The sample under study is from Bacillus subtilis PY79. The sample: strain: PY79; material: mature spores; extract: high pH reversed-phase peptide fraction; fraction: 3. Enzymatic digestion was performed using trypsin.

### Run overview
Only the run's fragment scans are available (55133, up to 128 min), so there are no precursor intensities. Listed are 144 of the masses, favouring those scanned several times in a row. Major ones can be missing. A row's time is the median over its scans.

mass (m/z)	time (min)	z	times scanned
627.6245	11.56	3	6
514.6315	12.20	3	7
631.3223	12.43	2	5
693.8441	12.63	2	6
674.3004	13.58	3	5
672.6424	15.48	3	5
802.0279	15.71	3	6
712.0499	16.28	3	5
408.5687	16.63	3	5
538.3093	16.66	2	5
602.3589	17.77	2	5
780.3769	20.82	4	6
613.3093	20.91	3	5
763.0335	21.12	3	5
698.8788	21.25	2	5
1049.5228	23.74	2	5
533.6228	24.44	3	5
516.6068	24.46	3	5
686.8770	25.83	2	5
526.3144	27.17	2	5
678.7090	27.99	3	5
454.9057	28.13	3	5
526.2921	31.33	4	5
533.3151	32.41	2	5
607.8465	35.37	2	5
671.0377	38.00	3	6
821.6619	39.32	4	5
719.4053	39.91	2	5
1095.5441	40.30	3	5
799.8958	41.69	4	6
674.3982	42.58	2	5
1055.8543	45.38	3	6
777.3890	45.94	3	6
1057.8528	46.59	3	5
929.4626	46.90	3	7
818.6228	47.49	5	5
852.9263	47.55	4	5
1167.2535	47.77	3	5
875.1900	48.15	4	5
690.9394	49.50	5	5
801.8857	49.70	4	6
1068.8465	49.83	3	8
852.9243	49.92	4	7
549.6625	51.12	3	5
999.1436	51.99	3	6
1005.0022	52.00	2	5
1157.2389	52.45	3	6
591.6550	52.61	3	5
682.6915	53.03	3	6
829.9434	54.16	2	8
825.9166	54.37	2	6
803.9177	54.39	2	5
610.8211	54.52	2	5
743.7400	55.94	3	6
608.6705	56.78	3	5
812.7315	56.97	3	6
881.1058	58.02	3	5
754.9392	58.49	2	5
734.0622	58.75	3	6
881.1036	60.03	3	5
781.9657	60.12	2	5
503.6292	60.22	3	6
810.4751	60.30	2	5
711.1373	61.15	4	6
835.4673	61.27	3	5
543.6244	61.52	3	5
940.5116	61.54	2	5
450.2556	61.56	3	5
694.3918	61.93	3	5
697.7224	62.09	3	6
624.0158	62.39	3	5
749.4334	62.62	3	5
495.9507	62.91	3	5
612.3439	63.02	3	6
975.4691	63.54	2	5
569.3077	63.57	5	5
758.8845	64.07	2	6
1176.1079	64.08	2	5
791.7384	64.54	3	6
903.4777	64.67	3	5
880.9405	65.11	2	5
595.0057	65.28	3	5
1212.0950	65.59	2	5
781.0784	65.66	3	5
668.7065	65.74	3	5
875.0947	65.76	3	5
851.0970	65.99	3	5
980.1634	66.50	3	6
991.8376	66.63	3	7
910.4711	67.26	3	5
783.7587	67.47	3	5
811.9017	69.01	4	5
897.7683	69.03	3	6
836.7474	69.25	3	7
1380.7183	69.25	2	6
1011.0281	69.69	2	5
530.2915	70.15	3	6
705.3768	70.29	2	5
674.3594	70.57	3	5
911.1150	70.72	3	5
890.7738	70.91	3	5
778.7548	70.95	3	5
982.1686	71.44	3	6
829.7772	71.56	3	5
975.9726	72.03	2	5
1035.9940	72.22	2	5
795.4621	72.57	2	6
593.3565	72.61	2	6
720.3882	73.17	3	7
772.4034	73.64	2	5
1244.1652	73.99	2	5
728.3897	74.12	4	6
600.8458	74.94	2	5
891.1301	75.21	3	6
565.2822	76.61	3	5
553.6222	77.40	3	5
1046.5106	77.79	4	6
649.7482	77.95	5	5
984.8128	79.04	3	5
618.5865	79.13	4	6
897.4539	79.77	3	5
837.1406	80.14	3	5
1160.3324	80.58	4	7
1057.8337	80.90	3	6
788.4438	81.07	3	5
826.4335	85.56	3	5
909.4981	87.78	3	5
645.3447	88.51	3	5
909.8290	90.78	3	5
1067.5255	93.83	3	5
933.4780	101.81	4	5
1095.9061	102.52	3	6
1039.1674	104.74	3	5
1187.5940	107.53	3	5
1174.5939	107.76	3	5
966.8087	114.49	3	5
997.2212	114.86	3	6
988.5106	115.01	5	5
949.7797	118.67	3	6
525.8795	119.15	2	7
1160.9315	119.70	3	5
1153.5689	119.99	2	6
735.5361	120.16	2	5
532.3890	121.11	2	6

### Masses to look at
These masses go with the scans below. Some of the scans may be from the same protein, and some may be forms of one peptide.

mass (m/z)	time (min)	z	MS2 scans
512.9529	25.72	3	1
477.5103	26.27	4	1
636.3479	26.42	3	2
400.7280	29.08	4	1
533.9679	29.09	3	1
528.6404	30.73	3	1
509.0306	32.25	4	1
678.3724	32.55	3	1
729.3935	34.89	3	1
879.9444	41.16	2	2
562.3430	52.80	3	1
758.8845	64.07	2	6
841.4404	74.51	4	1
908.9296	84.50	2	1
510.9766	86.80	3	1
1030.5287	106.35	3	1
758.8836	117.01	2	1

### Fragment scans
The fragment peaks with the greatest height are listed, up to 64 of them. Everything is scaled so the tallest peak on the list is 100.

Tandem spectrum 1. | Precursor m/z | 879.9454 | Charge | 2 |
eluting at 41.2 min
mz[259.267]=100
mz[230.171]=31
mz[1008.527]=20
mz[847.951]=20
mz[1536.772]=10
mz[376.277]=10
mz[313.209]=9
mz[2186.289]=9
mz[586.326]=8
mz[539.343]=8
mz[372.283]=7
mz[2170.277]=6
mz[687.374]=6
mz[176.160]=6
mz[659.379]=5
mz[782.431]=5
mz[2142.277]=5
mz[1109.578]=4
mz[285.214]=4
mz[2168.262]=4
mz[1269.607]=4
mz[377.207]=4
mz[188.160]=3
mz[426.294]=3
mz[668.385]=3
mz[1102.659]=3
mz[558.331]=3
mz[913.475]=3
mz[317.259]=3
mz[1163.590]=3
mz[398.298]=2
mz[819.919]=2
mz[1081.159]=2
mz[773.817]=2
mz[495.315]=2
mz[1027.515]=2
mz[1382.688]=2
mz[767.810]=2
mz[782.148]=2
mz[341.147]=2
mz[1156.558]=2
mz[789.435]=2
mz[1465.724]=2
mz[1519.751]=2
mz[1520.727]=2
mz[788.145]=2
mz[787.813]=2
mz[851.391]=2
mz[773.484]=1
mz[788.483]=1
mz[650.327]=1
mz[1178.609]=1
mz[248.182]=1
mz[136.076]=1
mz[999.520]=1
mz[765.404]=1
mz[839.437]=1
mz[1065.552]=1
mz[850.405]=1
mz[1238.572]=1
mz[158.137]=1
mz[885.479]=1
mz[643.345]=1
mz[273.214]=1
Match: [+229.1629]-M[+15.9949]IC[+57.0215]TPENEYK[+229.1629]
Confidence: confident
Source protein: tRNA uridine(34) hydroxylase (trhO, O31457)
What each peak is:
230.171  cleaved tag
1008.527  y6
847.951  prec-CH4SO^2
376.277  y1
586.326  b3-CH4SO
539.343  y2
687.374  b4-CH4SO
782.431  y4
1109.578  y7
1269.607  y8
377.207  b1
426.294  b2-CH4SO
668.385  y3
913.475  b6-CH4SO
1027.515  b7-CH4SO
1382.688  y9
1156.558  b8-CH4SO
650.327  b3
136.076  immonium Y
765.404  y4-NH3

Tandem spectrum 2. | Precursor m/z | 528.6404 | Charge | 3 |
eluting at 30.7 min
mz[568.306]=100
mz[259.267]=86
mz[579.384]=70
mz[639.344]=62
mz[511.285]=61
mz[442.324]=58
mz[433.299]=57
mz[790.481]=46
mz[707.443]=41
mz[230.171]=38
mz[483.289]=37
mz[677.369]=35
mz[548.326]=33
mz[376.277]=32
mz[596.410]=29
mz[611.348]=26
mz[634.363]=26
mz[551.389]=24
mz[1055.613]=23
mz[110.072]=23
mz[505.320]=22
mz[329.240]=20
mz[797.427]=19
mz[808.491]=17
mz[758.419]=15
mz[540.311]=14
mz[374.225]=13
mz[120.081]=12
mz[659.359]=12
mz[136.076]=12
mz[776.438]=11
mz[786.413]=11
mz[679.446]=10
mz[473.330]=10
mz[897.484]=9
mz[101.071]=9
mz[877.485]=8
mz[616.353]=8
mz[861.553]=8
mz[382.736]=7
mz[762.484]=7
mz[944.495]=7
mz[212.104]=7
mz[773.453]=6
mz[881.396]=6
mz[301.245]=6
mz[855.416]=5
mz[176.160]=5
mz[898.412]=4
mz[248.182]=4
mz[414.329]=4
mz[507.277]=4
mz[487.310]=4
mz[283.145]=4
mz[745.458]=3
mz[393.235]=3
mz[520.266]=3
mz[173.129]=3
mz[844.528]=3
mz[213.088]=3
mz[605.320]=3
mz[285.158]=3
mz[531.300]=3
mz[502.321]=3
Match: [+229.1629]-VLHQTVEN[+0.9840]GK[+229.1629]
Confidence: confident
Source protein: Uncharacterized protein YqfD (yqfD, P54469)
What each peak is:
579.384  b3
442.324  b2
433.299  y2
790.481  b5-H2O
707.443  b4
230.171  cleaved tag
677.369  y4
548.326  y3
376.277  y1
551.389  a3
110.072  immonium H
329.240  b1
808.491  b5
659.359  y4-H2O
776.438  y5
679.446  a4
101.071  immonium Q
877.485  y6
301.245  a1
414.329  a2
531.300  y3-NH3

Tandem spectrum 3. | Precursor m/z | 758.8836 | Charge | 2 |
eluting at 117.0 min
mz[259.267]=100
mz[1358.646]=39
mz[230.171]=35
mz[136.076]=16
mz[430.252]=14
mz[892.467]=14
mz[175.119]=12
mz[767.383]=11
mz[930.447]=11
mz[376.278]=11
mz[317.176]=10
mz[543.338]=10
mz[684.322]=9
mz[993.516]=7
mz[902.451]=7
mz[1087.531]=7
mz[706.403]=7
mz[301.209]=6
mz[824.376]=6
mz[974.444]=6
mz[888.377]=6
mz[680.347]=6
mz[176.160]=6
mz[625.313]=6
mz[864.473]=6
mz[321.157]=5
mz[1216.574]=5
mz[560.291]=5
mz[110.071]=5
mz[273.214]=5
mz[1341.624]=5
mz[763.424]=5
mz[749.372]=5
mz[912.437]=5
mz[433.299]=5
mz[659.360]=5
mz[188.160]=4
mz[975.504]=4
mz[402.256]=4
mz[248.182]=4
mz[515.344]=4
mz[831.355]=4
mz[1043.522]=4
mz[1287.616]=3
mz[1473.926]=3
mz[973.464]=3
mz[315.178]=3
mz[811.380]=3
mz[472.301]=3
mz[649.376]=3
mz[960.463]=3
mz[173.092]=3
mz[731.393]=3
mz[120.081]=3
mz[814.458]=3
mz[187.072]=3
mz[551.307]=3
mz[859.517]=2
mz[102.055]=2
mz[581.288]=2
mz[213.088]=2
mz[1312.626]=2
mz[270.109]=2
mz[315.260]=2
Match: [+229.1629]-AEIYGETWYR
Confidence: confident
Source protein: Uncharacterized protein YqfD (yqfD, P54469)
What each peak is:
230.171  cleaved tag
136.076  immonium Y
430.252  b2
892.467  b6
175.119  y1
543.338  b3
993.516  b7
1087.531  y8
706.403  b4
301.209  b1
974.444  y7
625.313  y4
864.473  a6
321.157  y2-NH3
1216.574  y9
273.214  a1
763.424  b5
975.504  b7-H2O
402.256  a2
515.344  a3
811.380  y6
102.055  immonium E

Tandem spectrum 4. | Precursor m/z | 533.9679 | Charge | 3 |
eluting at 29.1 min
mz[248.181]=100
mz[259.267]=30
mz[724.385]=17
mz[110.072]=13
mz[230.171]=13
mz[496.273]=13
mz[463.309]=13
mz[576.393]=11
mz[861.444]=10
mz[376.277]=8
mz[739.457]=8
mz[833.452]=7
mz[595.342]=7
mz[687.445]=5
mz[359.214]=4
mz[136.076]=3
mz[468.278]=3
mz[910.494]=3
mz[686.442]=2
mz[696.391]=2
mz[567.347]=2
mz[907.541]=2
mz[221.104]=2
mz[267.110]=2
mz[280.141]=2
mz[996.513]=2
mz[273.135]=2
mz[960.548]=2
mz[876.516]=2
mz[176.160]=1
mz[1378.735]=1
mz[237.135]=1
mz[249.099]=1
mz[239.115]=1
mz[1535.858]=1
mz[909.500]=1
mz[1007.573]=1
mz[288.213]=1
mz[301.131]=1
Match: [+229.1629]-EHVEHYISK[+229.1629]
Confidence: confident
Source protein: Ribosomal RNA small subunit methyltransferase I (rsmI, P37544)
What each peak is:
724.385  b4
110.072  immonium H
230.171  cleaved tag
496.273  b2
463.309  y2
576.393  y3
861.444  b5
376.277  y1
739.457  y4
833.452  a5
595.342  b3
359.214  b1
136.076  immonium Y
468.278  a2
696.391  a4
567.347  a3
876.516  y5

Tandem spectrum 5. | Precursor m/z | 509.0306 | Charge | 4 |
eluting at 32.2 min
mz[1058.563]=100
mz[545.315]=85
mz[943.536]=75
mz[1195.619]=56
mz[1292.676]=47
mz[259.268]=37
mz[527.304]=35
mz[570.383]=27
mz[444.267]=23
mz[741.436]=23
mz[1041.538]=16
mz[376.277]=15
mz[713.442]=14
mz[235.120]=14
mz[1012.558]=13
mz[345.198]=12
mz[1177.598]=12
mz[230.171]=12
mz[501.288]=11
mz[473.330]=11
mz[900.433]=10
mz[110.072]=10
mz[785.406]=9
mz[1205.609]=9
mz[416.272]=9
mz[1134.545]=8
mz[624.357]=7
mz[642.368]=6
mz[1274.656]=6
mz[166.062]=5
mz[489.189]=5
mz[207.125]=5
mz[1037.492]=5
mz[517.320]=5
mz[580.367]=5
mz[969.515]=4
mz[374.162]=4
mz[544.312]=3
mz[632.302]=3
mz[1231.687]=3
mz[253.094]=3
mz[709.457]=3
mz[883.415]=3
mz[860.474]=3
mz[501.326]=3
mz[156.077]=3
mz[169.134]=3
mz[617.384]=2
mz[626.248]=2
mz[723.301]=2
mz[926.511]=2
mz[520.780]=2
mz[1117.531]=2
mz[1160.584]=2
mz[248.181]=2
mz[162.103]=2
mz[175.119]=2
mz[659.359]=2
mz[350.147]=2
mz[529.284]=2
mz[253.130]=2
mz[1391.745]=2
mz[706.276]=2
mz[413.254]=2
Match: [+229.1629]-DVTPVPHN[+0.9840]GC[+57.0215]RPPK[+229.1629]
Confidence: confident
Source protein: Small ribosomal subunit protein uS11 (rpsK, P04969)
What each peak is:
1058.563  y7
545.315  b3
943.536  y6
1195.619  y8
1292.676  y9
527.304  b3-H2O
570.383  y3
444.267  b2
741.436  b5
1041.538  y7-NH3
376.277  y1
713.442  a5
235.120  internal-PH
345.198  b1
230.171  cleaved tag
473.330  y2
110.072  immonium H
416.272  a2
624.357  b4-H2O
642.368  b4
489.189  internal-N[+0.9840]GC[+57.0215]R
207.125  internal-PH-CO
517.320  a3
374.162  internal-GC[+57.0215]R
253.094  internal-HN[+0.9840]
709.457  y4-NH3
723.301  internal-PHN[+0.9840]GC[+57.0215]R
926.511  y6-NH3
350.147  internal-PHN[+0.9840]
1391.745  y10

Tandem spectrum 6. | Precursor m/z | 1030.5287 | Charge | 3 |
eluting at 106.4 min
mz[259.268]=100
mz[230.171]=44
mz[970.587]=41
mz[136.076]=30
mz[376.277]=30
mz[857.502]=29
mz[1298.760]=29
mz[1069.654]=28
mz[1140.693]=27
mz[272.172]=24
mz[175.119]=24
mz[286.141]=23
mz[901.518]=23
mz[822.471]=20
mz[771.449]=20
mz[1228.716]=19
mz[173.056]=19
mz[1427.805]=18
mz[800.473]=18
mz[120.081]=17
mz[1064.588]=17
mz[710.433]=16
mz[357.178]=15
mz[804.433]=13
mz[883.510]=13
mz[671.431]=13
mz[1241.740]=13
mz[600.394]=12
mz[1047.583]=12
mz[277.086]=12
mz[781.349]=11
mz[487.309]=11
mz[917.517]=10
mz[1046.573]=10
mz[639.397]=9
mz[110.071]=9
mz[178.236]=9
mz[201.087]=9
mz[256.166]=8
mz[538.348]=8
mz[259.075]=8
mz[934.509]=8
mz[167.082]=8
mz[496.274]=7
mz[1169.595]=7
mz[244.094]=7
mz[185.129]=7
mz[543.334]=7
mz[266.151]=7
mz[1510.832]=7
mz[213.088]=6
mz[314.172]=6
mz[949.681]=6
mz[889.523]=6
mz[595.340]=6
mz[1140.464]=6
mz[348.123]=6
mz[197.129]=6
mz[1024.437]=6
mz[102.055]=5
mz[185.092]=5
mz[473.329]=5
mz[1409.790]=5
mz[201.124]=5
Match: unknown
Some peaks fit a peptide that may have been co-isolated: [+229.1629]-SGILAETYPSVFVIQLDQDENSFER (3+), giving y1 175.119, b3 487.309, b4 600.394, b5 671.431, y6 781.349, b6 800.473, b7 901.518, y8 1024.437, b8 1064.588

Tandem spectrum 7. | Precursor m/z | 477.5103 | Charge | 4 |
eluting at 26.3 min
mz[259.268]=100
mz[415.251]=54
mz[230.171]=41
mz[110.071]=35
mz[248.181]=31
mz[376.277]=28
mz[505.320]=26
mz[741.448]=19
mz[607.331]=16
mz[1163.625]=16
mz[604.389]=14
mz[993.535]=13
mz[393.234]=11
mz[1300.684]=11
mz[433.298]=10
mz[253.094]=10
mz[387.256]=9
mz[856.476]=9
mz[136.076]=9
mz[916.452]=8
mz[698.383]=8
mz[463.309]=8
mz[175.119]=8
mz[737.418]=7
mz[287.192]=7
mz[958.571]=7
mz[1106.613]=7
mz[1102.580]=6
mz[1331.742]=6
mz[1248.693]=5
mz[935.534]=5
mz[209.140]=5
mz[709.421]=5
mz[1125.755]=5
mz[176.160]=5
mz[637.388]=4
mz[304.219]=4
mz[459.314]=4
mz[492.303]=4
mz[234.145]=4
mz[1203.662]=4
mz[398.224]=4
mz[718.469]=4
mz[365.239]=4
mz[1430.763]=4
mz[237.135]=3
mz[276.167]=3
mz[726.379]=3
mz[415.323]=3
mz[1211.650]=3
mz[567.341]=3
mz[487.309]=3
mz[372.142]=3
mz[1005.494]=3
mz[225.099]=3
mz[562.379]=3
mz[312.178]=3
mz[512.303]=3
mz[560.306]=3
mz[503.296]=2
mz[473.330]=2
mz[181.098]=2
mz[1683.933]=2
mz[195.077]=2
Match: [+229.1629]-GQPM[+15.9949]AAIHDHVEK[+229.1629]
Confidence: confident
Source protein: Uncharacterized protein YqfD (yqfD, P54469)
What each peak is:
415.251  b2
230.171  cleaved tag
110.071  immonium H
376.277  y1
505.320  y2
741.448  y4
604.389  y3
993.535  y6
387.256  a2
856.476  y5
737.418  b6-CH4SO
287.192  b1
1106.613  y7
1102.580  b9-CH4SO
1248.693  y9
398.224  b2-NH3
487.309  y2-H2O
512.303  b3

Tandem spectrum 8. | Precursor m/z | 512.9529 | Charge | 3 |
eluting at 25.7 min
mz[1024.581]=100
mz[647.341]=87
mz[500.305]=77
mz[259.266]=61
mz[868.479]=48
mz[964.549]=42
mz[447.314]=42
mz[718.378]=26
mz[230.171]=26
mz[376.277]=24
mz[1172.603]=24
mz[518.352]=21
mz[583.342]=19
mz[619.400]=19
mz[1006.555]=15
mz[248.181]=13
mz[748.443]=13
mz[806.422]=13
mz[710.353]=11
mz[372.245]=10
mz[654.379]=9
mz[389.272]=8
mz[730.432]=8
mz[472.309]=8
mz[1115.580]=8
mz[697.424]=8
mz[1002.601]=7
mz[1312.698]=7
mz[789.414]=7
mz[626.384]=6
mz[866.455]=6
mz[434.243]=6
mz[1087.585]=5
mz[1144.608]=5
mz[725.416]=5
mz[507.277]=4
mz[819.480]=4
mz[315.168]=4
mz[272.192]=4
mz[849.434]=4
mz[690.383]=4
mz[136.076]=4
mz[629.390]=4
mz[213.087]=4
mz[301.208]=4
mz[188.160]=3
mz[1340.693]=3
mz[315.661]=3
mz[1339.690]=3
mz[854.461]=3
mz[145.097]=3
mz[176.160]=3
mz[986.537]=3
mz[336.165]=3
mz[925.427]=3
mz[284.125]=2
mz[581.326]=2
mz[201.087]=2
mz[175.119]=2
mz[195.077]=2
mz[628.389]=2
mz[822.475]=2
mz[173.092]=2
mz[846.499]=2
Match: [+229.1629]-AAQM[+15.9949]AAETAAK[+229.1629]
Confidence: confident
Source protein: Small ribosomal subunit protein uS11 (rpsK, P04969)
What each peak is:
647.341  b4
500.305  b3
447.314  y2
718.378  b5
230.171  cleaved tag
376.277  y1
518.352  y3
583.342  b4-CH4SO
619.400  y4
748.443  y5
372.245  b2
654.379  b5-CH4SO
730.432  y5-H2O
472.309  a3
789.414  b6
725.416  b6-CH4SO
507.277  prec-NH3^3
819.480  y6
690.383  a5
301.208  b1
854.461  b7-CH4SO

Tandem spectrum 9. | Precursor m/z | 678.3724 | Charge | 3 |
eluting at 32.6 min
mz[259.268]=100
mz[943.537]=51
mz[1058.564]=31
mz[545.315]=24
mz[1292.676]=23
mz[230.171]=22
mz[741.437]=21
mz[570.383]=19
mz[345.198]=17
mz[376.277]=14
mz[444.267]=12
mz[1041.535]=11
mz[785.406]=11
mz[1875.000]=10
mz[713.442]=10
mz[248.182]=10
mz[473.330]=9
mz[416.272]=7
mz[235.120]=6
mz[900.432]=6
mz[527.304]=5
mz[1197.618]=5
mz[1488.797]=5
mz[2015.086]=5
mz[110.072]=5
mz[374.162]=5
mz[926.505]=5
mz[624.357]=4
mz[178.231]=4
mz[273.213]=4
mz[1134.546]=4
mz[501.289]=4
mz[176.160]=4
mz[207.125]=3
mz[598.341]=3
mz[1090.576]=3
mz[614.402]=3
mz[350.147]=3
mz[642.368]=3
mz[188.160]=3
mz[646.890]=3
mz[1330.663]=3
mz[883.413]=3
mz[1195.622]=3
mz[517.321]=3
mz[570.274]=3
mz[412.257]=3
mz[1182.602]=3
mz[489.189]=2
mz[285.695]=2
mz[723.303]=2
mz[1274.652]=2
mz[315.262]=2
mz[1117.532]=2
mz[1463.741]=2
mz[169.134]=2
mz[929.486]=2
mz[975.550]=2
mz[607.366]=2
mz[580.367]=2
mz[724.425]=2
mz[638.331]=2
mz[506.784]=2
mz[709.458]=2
The same neutral mass as scan 5, at another charge and at about the same time. The peaks in common include that scan's b5, y1, y2, y3, y6, y7, y8 and y9.
Match: [+229.1629]-DVTPVPHN[+0.9840]GC[+57.0215]RPPK[+229.1629]
Confidence: confident
Source protein: Small ribosomal subunit protein uS11 (rpsK, P04969)
What each peak is:
943.537  y6
1058.564  y7
545.315  b3
1292.676  y9
230.171  cleaved tag
741.437  b5
570.383  y3
345.198  b1
376.277  y1
444.267  b2
1041.535  y7-NH3
713.442  a5
473.330  y2
416.272  a2
235.120  internal-PH
527.304  b3-H2O
1488.797  y11
110.072  immonium H
374.162  internal-GC[+57.0215]R
926.505  y6-NH3
624.357  b4-H2O
207.125  internal-PH-CO
1090.576  b8
350.147  internal-PHN[+0.9840]
642.368  b4
1195.622  y8
517.321  a3
489.189  internal-N[+0.9840]GC[+57.0215]R
285.695  y3^2
723.303  internal-PHN[+0.9840]GC[+57.0215]R
1463.741  b11
975.550  b7
638.331  y9-NH3^2
709.458  y4-NH3

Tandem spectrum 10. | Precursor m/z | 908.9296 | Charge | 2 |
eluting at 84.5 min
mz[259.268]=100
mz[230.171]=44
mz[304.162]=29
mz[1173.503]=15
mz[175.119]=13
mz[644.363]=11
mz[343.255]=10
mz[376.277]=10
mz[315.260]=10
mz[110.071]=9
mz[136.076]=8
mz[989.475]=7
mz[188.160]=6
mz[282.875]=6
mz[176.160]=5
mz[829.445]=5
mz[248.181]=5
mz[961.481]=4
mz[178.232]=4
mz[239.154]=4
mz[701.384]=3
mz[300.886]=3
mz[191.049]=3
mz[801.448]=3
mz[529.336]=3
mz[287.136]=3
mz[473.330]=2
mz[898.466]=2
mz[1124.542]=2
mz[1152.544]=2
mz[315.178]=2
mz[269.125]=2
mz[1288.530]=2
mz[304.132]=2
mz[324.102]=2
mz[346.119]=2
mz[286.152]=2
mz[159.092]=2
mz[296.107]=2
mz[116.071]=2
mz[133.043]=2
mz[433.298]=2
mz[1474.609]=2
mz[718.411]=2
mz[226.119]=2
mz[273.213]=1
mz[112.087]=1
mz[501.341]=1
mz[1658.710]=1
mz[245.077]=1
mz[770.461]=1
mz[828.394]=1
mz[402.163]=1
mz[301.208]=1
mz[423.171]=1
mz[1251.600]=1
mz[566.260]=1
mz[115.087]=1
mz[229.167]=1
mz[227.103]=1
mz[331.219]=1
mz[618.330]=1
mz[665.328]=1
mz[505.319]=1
Match: [+229.1629]-LWDGQC[+57.0215]YVFDER
Confidence: confident
Source protein: tRNA uridine(34) hydroxylase (trhO, O31457)
What each peak is:
230.171  cleaved tag
304.162  y2
1173.503  y9
175.119  y1
644.363  b3
343.255  b1
315.260  a1
136.076  immonium Y
989.475  b6
829.445  b5
961.481  a6
701.384  b4
801.448  a5
529.336  b2
287.136  y2-NH3
1124.542  a7
1152.544  b7
1288.530  y10
346.119  internal-GQC[+57.0215]
286.152  y2-H2O
159.092  immonium W
133.043  immonium C(cam)
1474.609  y11
112.087  immonium R-NH3
501.341  a2
828.394  y6
402.163  y3-NH3
423.171  internal-C[+57.0215]YV
1251.600  b8
566.260  y4
665.328  y5

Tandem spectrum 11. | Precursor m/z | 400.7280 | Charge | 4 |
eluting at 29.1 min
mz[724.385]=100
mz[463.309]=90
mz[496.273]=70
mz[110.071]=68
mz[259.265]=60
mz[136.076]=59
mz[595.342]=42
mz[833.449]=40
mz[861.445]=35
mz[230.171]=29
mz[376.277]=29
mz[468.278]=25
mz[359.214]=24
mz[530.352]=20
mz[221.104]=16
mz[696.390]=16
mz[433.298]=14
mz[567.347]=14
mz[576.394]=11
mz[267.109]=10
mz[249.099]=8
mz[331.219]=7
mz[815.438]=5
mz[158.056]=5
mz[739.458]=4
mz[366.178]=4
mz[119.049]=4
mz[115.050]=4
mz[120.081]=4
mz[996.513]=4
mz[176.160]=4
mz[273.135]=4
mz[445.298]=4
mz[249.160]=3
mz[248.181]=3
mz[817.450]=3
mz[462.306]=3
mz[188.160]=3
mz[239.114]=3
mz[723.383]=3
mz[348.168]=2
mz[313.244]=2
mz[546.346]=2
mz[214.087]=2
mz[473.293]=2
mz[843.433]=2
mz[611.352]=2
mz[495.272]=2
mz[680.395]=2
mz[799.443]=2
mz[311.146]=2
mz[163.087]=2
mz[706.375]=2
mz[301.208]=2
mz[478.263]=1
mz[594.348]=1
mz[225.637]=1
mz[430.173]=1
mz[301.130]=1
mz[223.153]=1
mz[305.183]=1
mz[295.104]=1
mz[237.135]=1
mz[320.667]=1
The same neutral mass as scan 4, in a different charge state and at about the same time. Recurring here: scan 4's b2, b3, b4, b5, y1, y2, y3 and y4.
Match: [+229.1629]-EHVEHYISK[+229.1629]
Confidence: confident
Source protein: Ribosomal RNA small subunit methyltransferase I (rsmI, P37544)
What each peak is:
724.385  b4
463.309  y2
496.273  b2
110.071  immonium H
136.076  immonium Y
595.342  b3
833.449  a5
861.445  b5
230.171  cleaved tag
376.277  y1
468.278  a2
359.214  b1
696.390  a4
567.347  a3
576.394  y3
267.109  internal-EH
249.099  internal-EH-H2O
331.219  a1
739.458  y4
366.178  internal-HVE
273.135  internal-HY-CO
445.298  y2-H2O
239.114  internal-EH-CO
348.168  internal-HVE-H2O
843.433  b5-H2O
706.375  b4-H2O
478.263  b2-H2O
430.173  internal-EHY
301.130  internal-HY
223.153  y2-H2O^2
237.135  internal-HV

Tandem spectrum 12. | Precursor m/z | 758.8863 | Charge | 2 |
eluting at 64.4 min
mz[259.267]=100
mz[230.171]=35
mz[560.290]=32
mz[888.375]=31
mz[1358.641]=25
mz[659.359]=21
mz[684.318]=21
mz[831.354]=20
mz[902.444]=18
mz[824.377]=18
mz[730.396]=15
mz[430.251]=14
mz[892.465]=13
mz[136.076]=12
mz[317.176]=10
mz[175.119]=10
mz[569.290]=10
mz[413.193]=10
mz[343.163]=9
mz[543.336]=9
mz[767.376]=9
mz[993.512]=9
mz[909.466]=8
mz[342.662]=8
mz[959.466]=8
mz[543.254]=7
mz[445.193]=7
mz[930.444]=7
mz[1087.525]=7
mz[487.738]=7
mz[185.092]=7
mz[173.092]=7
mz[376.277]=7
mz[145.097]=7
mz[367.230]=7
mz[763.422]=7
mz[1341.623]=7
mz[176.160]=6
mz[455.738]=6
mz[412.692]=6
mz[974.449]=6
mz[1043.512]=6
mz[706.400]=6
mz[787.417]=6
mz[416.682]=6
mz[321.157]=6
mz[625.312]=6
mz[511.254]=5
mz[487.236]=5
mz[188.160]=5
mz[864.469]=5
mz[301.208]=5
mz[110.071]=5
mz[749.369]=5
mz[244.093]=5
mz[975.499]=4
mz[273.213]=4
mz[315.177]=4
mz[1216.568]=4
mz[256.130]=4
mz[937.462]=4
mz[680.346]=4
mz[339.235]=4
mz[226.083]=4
The same precursor as scan 3, but 53 min earlier. The peaks in common include scan 3's b5, b6, b7, y1, y4, y7, y8 and y9.
Match: [+229.1629]-AEIYGETWYR
Confidence: confident
Source protein: Uncharacterized protein YqfD (yqfD, P54469)
What each peak is:
230.171  cleaved tag
430.251  b2
892.465  b6
136.076  immonium Y
175.119  y1
543.336  b3
993.512  b7
1087.525  y8
763.422  b5
974.449  y7
706.400  b4
321.157  y2-NH3
625.312  y4
864.469  a6
301.208  b1
975.499  b7-H2O
273.213  a1
1216.568  y9

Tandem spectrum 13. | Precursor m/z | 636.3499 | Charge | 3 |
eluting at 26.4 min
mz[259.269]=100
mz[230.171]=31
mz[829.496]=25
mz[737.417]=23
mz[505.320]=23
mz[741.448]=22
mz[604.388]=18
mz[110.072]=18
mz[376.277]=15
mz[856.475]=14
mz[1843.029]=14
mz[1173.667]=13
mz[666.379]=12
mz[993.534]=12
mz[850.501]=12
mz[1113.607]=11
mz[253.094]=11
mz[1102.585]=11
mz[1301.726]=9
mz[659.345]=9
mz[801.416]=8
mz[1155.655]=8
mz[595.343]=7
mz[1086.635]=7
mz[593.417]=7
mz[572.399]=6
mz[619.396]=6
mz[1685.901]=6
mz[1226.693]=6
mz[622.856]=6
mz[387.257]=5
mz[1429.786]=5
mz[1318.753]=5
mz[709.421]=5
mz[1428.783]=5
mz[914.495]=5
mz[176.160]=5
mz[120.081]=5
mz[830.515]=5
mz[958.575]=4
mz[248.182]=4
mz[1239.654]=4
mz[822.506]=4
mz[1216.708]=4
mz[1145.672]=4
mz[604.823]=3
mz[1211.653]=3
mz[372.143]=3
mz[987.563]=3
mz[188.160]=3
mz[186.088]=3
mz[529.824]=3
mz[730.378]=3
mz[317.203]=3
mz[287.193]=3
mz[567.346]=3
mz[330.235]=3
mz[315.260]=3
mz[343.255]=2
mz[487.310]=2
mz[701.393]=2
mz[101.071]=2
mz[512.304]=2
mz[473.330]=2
The same neutral mass as scan 7, in a different charge state and at about the same time. Shared peaks include that scan's b1, b3, y1, y2, y3, y4, y5 and y6.
Match: [+229.1629]-GQPM[+15.9949]AAIHDHVEK[+229.1629]
Confidence: fairly confident
Source protein: Uncharacterized protein YqfD (yqfD, P54469)
What each peak is:
230.171  cleaved tag
737.417  b6-CH4SO
505.320  y2
741.448  y4
604.388  y3
110.072  immonium H
376.277  y1
856.475  y5
666.379  b5-CH4SO
993.534  y6
850.501  b7-CH4SO
1102.585  b9-CH4SO
659.345  b4
801.416  b6
595.343  b4-CH4SO
387.257  a2
1429.786  y11-CH4SO 13C
1428.783  y11-CH4SO
914.495  b7
1239.654  b10-CH4SO
987.563  b8-CH4SO
730.378  b5
287.193  b1
487.310  y2-H2O
101.071  immonium Q
512.304  b3

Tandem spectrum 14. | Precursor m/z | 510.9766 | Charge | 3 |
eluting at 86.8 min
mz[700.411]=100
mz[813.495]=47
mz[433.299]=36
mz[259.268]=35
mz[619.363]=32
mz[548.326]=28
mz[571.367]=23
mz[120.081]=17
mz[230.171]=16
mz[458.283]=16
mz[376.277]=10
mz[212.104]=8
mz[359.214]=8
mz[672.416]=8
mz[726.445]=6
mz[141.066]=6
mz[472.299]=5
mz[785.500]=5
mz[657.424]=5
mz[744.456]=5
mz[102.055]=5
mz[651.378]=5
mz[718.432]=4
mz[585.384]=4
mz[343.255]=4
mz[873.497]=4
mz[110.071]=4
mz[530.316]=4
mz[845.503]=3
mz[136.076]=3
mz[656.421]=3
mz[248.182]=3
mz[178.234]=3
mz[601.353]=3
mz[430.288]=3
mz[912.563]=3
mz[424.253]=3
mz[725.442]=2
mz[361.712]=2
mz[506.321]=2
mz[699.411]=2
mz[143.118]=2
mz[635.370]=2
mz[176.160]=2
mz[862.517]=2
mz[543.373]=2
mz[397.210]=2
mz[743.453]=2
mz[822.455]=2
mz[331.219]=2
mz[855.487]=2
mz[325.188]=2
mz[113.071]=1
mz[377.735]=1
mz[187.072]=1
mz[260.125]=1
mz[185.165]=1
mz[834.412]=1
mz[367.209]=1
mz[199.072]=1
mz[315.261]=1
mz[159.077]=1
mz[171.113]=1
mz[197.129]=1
Match: [+229.1629]-EVLELVADGK[+229.1629]
Confidence: confident
Source protein: Transcriptional regulatory protein DesR (desR, O34723)
What each peak is:
700.411  b4
813.495  b5
433.299  y2
619.363  y4
548.326  y3
571.367  b3
230.171  cleaved tag
458.283  b2
376.277  y1
359.214  b1
672.416  a4
785.500  a5
102.055  immonium E
718.432  y5
530.316  y3-H2O
601.353  y4-H2O
430.288  a2
912.563  b6
143.118  internal-VA-CO
543.373  a3
331.219  a1
187.072  internal-AD
159.077  internal-AD-CO
171.113  internal-VA

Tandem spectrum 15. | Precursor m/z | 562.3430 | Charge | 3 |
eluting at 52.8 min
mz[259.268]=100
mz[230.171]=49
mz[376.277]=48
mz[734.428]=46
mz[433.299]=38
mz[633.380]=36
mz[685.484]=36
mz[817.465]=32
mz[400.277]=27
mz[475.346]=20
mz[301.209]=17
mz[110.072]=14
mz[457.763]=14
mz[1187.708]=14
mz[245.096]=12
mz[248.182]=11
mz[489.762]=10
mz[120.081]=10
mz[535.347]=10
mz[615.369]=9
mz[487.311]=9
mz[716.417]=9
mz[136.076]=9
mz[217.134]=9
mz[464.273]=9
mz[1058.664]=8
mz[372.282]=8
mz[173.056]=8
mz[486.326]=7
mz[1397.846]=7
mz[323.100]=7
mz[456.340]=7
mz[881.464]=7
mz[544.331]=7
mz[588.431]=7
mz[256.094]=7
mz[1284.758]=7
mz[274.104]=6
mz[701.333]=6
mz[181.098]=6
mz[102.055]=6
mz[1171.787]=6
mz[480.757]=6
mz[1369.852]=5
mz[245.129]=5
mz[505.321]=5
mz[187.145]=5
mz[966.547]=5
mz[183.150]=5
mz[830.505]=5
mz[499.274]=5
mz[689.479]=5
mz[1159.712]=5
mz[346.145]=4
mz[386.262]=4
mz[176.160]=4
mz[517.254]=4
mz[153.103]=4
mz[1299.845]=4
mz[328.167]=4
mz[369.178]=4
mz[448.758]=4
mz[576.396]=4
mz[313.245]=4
Match: [+229.1629]-HPK[+229.1629]TEQEK[+229.1629] with an M+1 precursor
Confidence: fairly confident
Source protein: Uncharacterized protein YqfD (yqfD, P54469)
What each peak is:
230.171  cleaved tag
376.277  y1
633.380  y3
110.072  immonium H
615.369  y3-H2O
487.311  y2-H2O
464.273  b2
102.055  immonium E
505.321  y2

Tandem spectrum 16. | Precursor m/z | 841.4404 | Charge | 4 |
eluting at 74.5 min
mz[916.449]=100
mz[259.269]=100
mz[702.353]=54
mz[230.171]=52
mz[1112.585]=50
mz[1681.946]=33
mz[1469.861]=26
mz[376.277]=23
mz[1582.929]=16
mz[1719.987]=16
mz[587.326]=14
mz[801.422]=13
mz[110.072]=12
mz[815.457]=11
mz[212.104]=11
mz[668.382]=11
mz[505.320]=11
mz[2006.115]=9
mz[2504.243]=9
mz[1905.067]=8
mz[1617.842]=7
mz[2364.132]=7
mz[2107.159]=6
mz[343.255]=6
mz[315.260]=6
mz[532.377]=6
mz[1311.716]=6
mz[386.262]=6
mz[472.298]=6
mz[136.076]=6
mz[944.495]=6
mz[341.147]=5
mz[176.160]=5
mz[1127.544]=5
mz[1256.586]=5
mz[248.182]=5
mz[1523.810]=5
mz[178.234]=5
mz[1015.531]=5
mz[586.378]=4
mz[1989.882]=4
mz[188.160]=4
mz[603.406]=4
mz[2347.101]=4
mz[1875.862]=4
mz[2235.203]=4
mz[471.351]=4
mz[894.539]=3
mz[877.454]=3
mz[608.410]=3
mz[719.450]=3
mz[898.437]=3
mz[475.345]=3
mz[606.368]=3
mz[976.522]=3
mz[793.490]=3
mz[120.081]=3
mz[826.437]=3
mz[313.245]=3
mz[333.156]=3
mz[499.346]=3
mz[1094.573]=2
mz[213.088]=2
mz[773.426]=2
Match: [+229.1629]-LEDDVDPNETTGQHLK[+229.1629]PAEFYEK[+229.1629]
Confidence: confident
Source protein: tRNA uridine(34) hydroxylase (trhO, O31457)
What each peak is:
916.449  b6
702.353  b4
230.171  cleaved tag
1112.585  y7
376.277  y1
1582.929  y9
1719.987  y10
587.326  b3
801.422  b5
110.072  immonium H
815.457  y4
212.104  internal-PN
668.382  y3
505.320  y2
2006.115  y13
1905.067  y12
2107.159  y14
343.255  b1
315.260  a1
472.298  b2
136.076  immonium Y
944.495  y5
341.147  internal-PNE
1127.544  b8
1256.586  b9
1015.531  y6
471.351  internal-LK[+229.1629]
608.410  internal-HLK[+229.1629]
898.437  b6-H2O
120.081  immonium F
1094.573  y7-H2O
213.088  internal-DP
773.426  a5

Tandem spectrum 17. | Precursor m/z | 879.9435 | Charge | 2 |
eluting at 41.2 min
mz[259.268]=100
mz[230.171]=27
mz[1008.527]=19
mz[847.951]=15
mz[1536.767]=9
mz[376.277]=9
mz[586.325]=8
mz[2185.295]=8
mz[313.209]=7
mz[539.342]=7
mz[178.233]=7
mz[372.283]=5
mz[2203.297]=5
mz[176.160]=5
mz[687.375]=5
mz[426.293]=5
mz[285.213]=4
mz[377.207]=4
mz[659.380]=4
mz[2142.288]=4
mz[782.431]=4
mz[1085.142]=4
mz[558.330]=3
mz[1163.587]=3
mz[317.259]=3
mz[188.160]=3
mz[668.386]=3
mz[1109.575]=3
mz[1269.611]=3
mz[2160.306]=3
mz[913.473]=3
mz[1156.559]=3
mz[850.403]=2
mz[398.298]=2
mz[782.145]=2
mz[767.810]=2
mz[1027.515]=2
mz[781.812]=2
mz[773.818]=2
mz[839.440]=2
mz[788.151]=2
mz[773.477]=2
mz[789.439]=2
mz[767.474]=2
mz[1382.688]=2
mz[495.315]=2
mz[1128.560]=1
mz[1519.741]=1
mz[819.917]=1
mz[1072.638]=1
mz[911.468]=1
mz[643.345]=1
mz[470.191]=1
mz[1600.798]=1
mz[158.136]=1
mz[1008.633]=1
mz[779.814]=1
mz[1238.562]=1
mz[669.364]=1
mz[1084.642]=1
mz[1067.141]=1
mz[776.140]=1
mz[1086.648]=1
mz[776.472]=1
Same precursor as scan 1 and at about the same time. The peaks in common include scan 1's y1, y2, y3, y4, y6, y7, y8 and y9.
Match: [+229.1629]-M[+15.9949]IC[+57.0215]TPENEYK[+229.1629]
Confidence: confident
Source protein: tRNA uridine(34) hydroxylase (trhO, O31457)
What each peak is:
230.171  cleaved tag
1008.527  y6
847.951  prec-CH4SO^2
376.277  y1
586.325  b3-CH4SO
539.342  y2
687.375  b4-CH4SO
426.293  b2-CH4SO
377.207  b1
782.431  y4
668.386  y3
1109.575  y7
1269.611  y8
913.473  b6-CH4SO
1156.559  b8-CH4SO
1027.515  b7-CH4SO
1382.688  y9
911.468  y5

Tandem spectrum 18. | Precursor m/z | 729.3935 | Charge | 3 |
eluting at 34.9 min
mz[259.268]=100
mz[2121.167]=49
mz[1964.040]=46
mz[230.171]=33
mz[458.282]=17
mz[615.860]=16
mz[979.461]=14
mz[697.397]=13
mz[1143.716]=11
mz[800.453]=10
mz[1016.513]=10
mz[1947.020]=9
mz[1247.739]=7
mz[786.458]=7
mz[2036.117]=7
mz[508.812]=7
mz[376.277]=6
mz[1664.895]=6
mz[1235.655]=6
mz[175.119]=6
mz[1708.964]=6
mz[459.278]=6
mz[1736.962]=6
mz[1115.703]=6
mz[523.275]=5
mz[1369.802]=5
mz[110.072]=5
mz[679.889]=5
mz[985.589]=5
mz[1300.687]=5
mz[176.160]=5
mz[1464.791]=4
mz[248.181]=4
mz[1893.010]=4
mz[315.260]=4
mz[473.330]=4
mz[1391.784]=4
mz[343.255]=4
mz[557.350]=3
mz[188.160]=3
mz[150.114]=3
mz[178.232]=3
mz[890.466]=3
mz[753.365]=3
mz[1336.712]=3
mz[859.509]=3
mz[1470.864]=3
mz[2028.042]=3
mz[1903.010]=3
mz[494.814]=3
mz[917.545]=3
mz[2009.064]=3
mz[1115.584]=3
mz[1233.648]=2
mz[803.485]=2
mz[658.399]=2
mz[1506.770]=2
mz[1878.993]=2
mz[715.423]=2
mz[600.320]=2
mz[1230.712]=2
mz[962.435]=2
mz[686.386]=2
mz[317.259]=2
Match: [+229.1629]-IDVTGAK[+229.1629]PETEHQM[+15.9949]R
Confidence: confident
Source protein: Uncharacterized protein YqfD (yqfD, P54469)
What each peak is:
230.171  cleaved tag
458.282  b2
979.461  y8-CH4SO
1143.716  b7
800.453  b11^2
786.458  b6
1664.895  y13-CH4SO
175.119  y1
1708.964  a12
1736.962  b12
523.275  y4-CH4SO
1369.802  b9
110.072  immonium H
315.260  a1
343.255  b1
557.350  b3
753.365  y6-CH4SO
1336.712  y9-CH4SO
1470.864  b10
658.399  b4
715.423  b5

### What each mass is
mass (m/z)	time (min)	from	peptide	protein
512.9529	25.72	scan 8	[+229.1629]-AAQM[+15.9949]AAETAAK[+229.1629]	rpsK
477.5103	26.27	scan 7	[+229.1629]-GQPM[+15.9949]AAIHDHVEK[+229.1629]	yqfD
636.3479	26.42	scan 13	[+229.1629]-GQPM[+15.9949]AAIHDHVEK[+229.1629]	yqfD
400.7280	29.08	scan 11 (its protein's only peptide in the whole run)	[+229.1629]-EHVEHYISK[+229.1629]	rsmI (rests on one peptide)
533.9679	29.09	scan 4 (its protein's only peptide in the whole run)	[+229.1629]-EHVEHYISK[+229.1629]	rsmI (rests on one peptide)
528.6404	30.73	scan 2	[+229.1629]-VLHQTVEN[+0.9840]GK[+229.1629]	yqfD
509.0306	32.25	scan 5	[+229.1629]-DVTPVPHN[+0.9840]GC[+57.0215]RPPK[+229.1629]	rpsK
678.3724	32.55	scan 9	[+229.1629]-DVTPVPHN[+0.9840]GC[+57.0215]RPPK[+229.1629]	rpsK
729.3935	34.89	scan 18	[+229.1629]-IDVTGAK[+229.1629]PETEHQM[+15.9949]R	yqfD
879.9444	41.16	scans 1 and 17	[+229.1629]-M[+15.9949]IC[+57.0215]TPENEYK[+229.1629]	trhO
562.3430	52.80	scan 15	[+229.1629]-HPK[+229.1629]TEQEK[+229.1629] with an M+1 precursor	yqfD
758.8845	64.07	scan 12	[+229.1629]-AEIYGETWYR	yqfD
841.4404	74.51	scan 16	[+229.1629]-LEDDVDPNETTGQHLK[+229.1629]PAEFYEK[+229.1629]	trhO
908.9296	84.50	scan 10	[+229.1629]-LWDGQC[+57.0215]YVFDER	trhO
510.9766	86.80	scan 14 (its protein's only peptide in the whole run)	[+229.1629]-EVLELVADGK[+229.1629]	desR (rests on one peptide)
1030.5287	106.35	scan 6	not assigned	-
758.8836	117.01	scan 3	[+229.1629]-AEIYGETWYR	yqfD

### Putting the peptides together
- Scans 1, 10, 16 and 17: 3 peptides of tRNA uridine(34) hydroxylase (trhO, O31457). These scans cover residues 101-123, 220-231 and 269-278 of its 322 residues.
- Scans 2, 3, 7, 12, 13, 15 and 18: 5 peptides of Uncharacterized protein YqfD (yqfD, P54469). These scans cover residues 111-125, 208-220, 242-251, 296-303 and 364-373 of its 398 residues.
- Scans 5, 8 and 9: 2 peptides of Small ribosomal subunit protein uS11 (rpsK, P04969). These scans cover residues 64-74 and 114-127 of its 131 residues.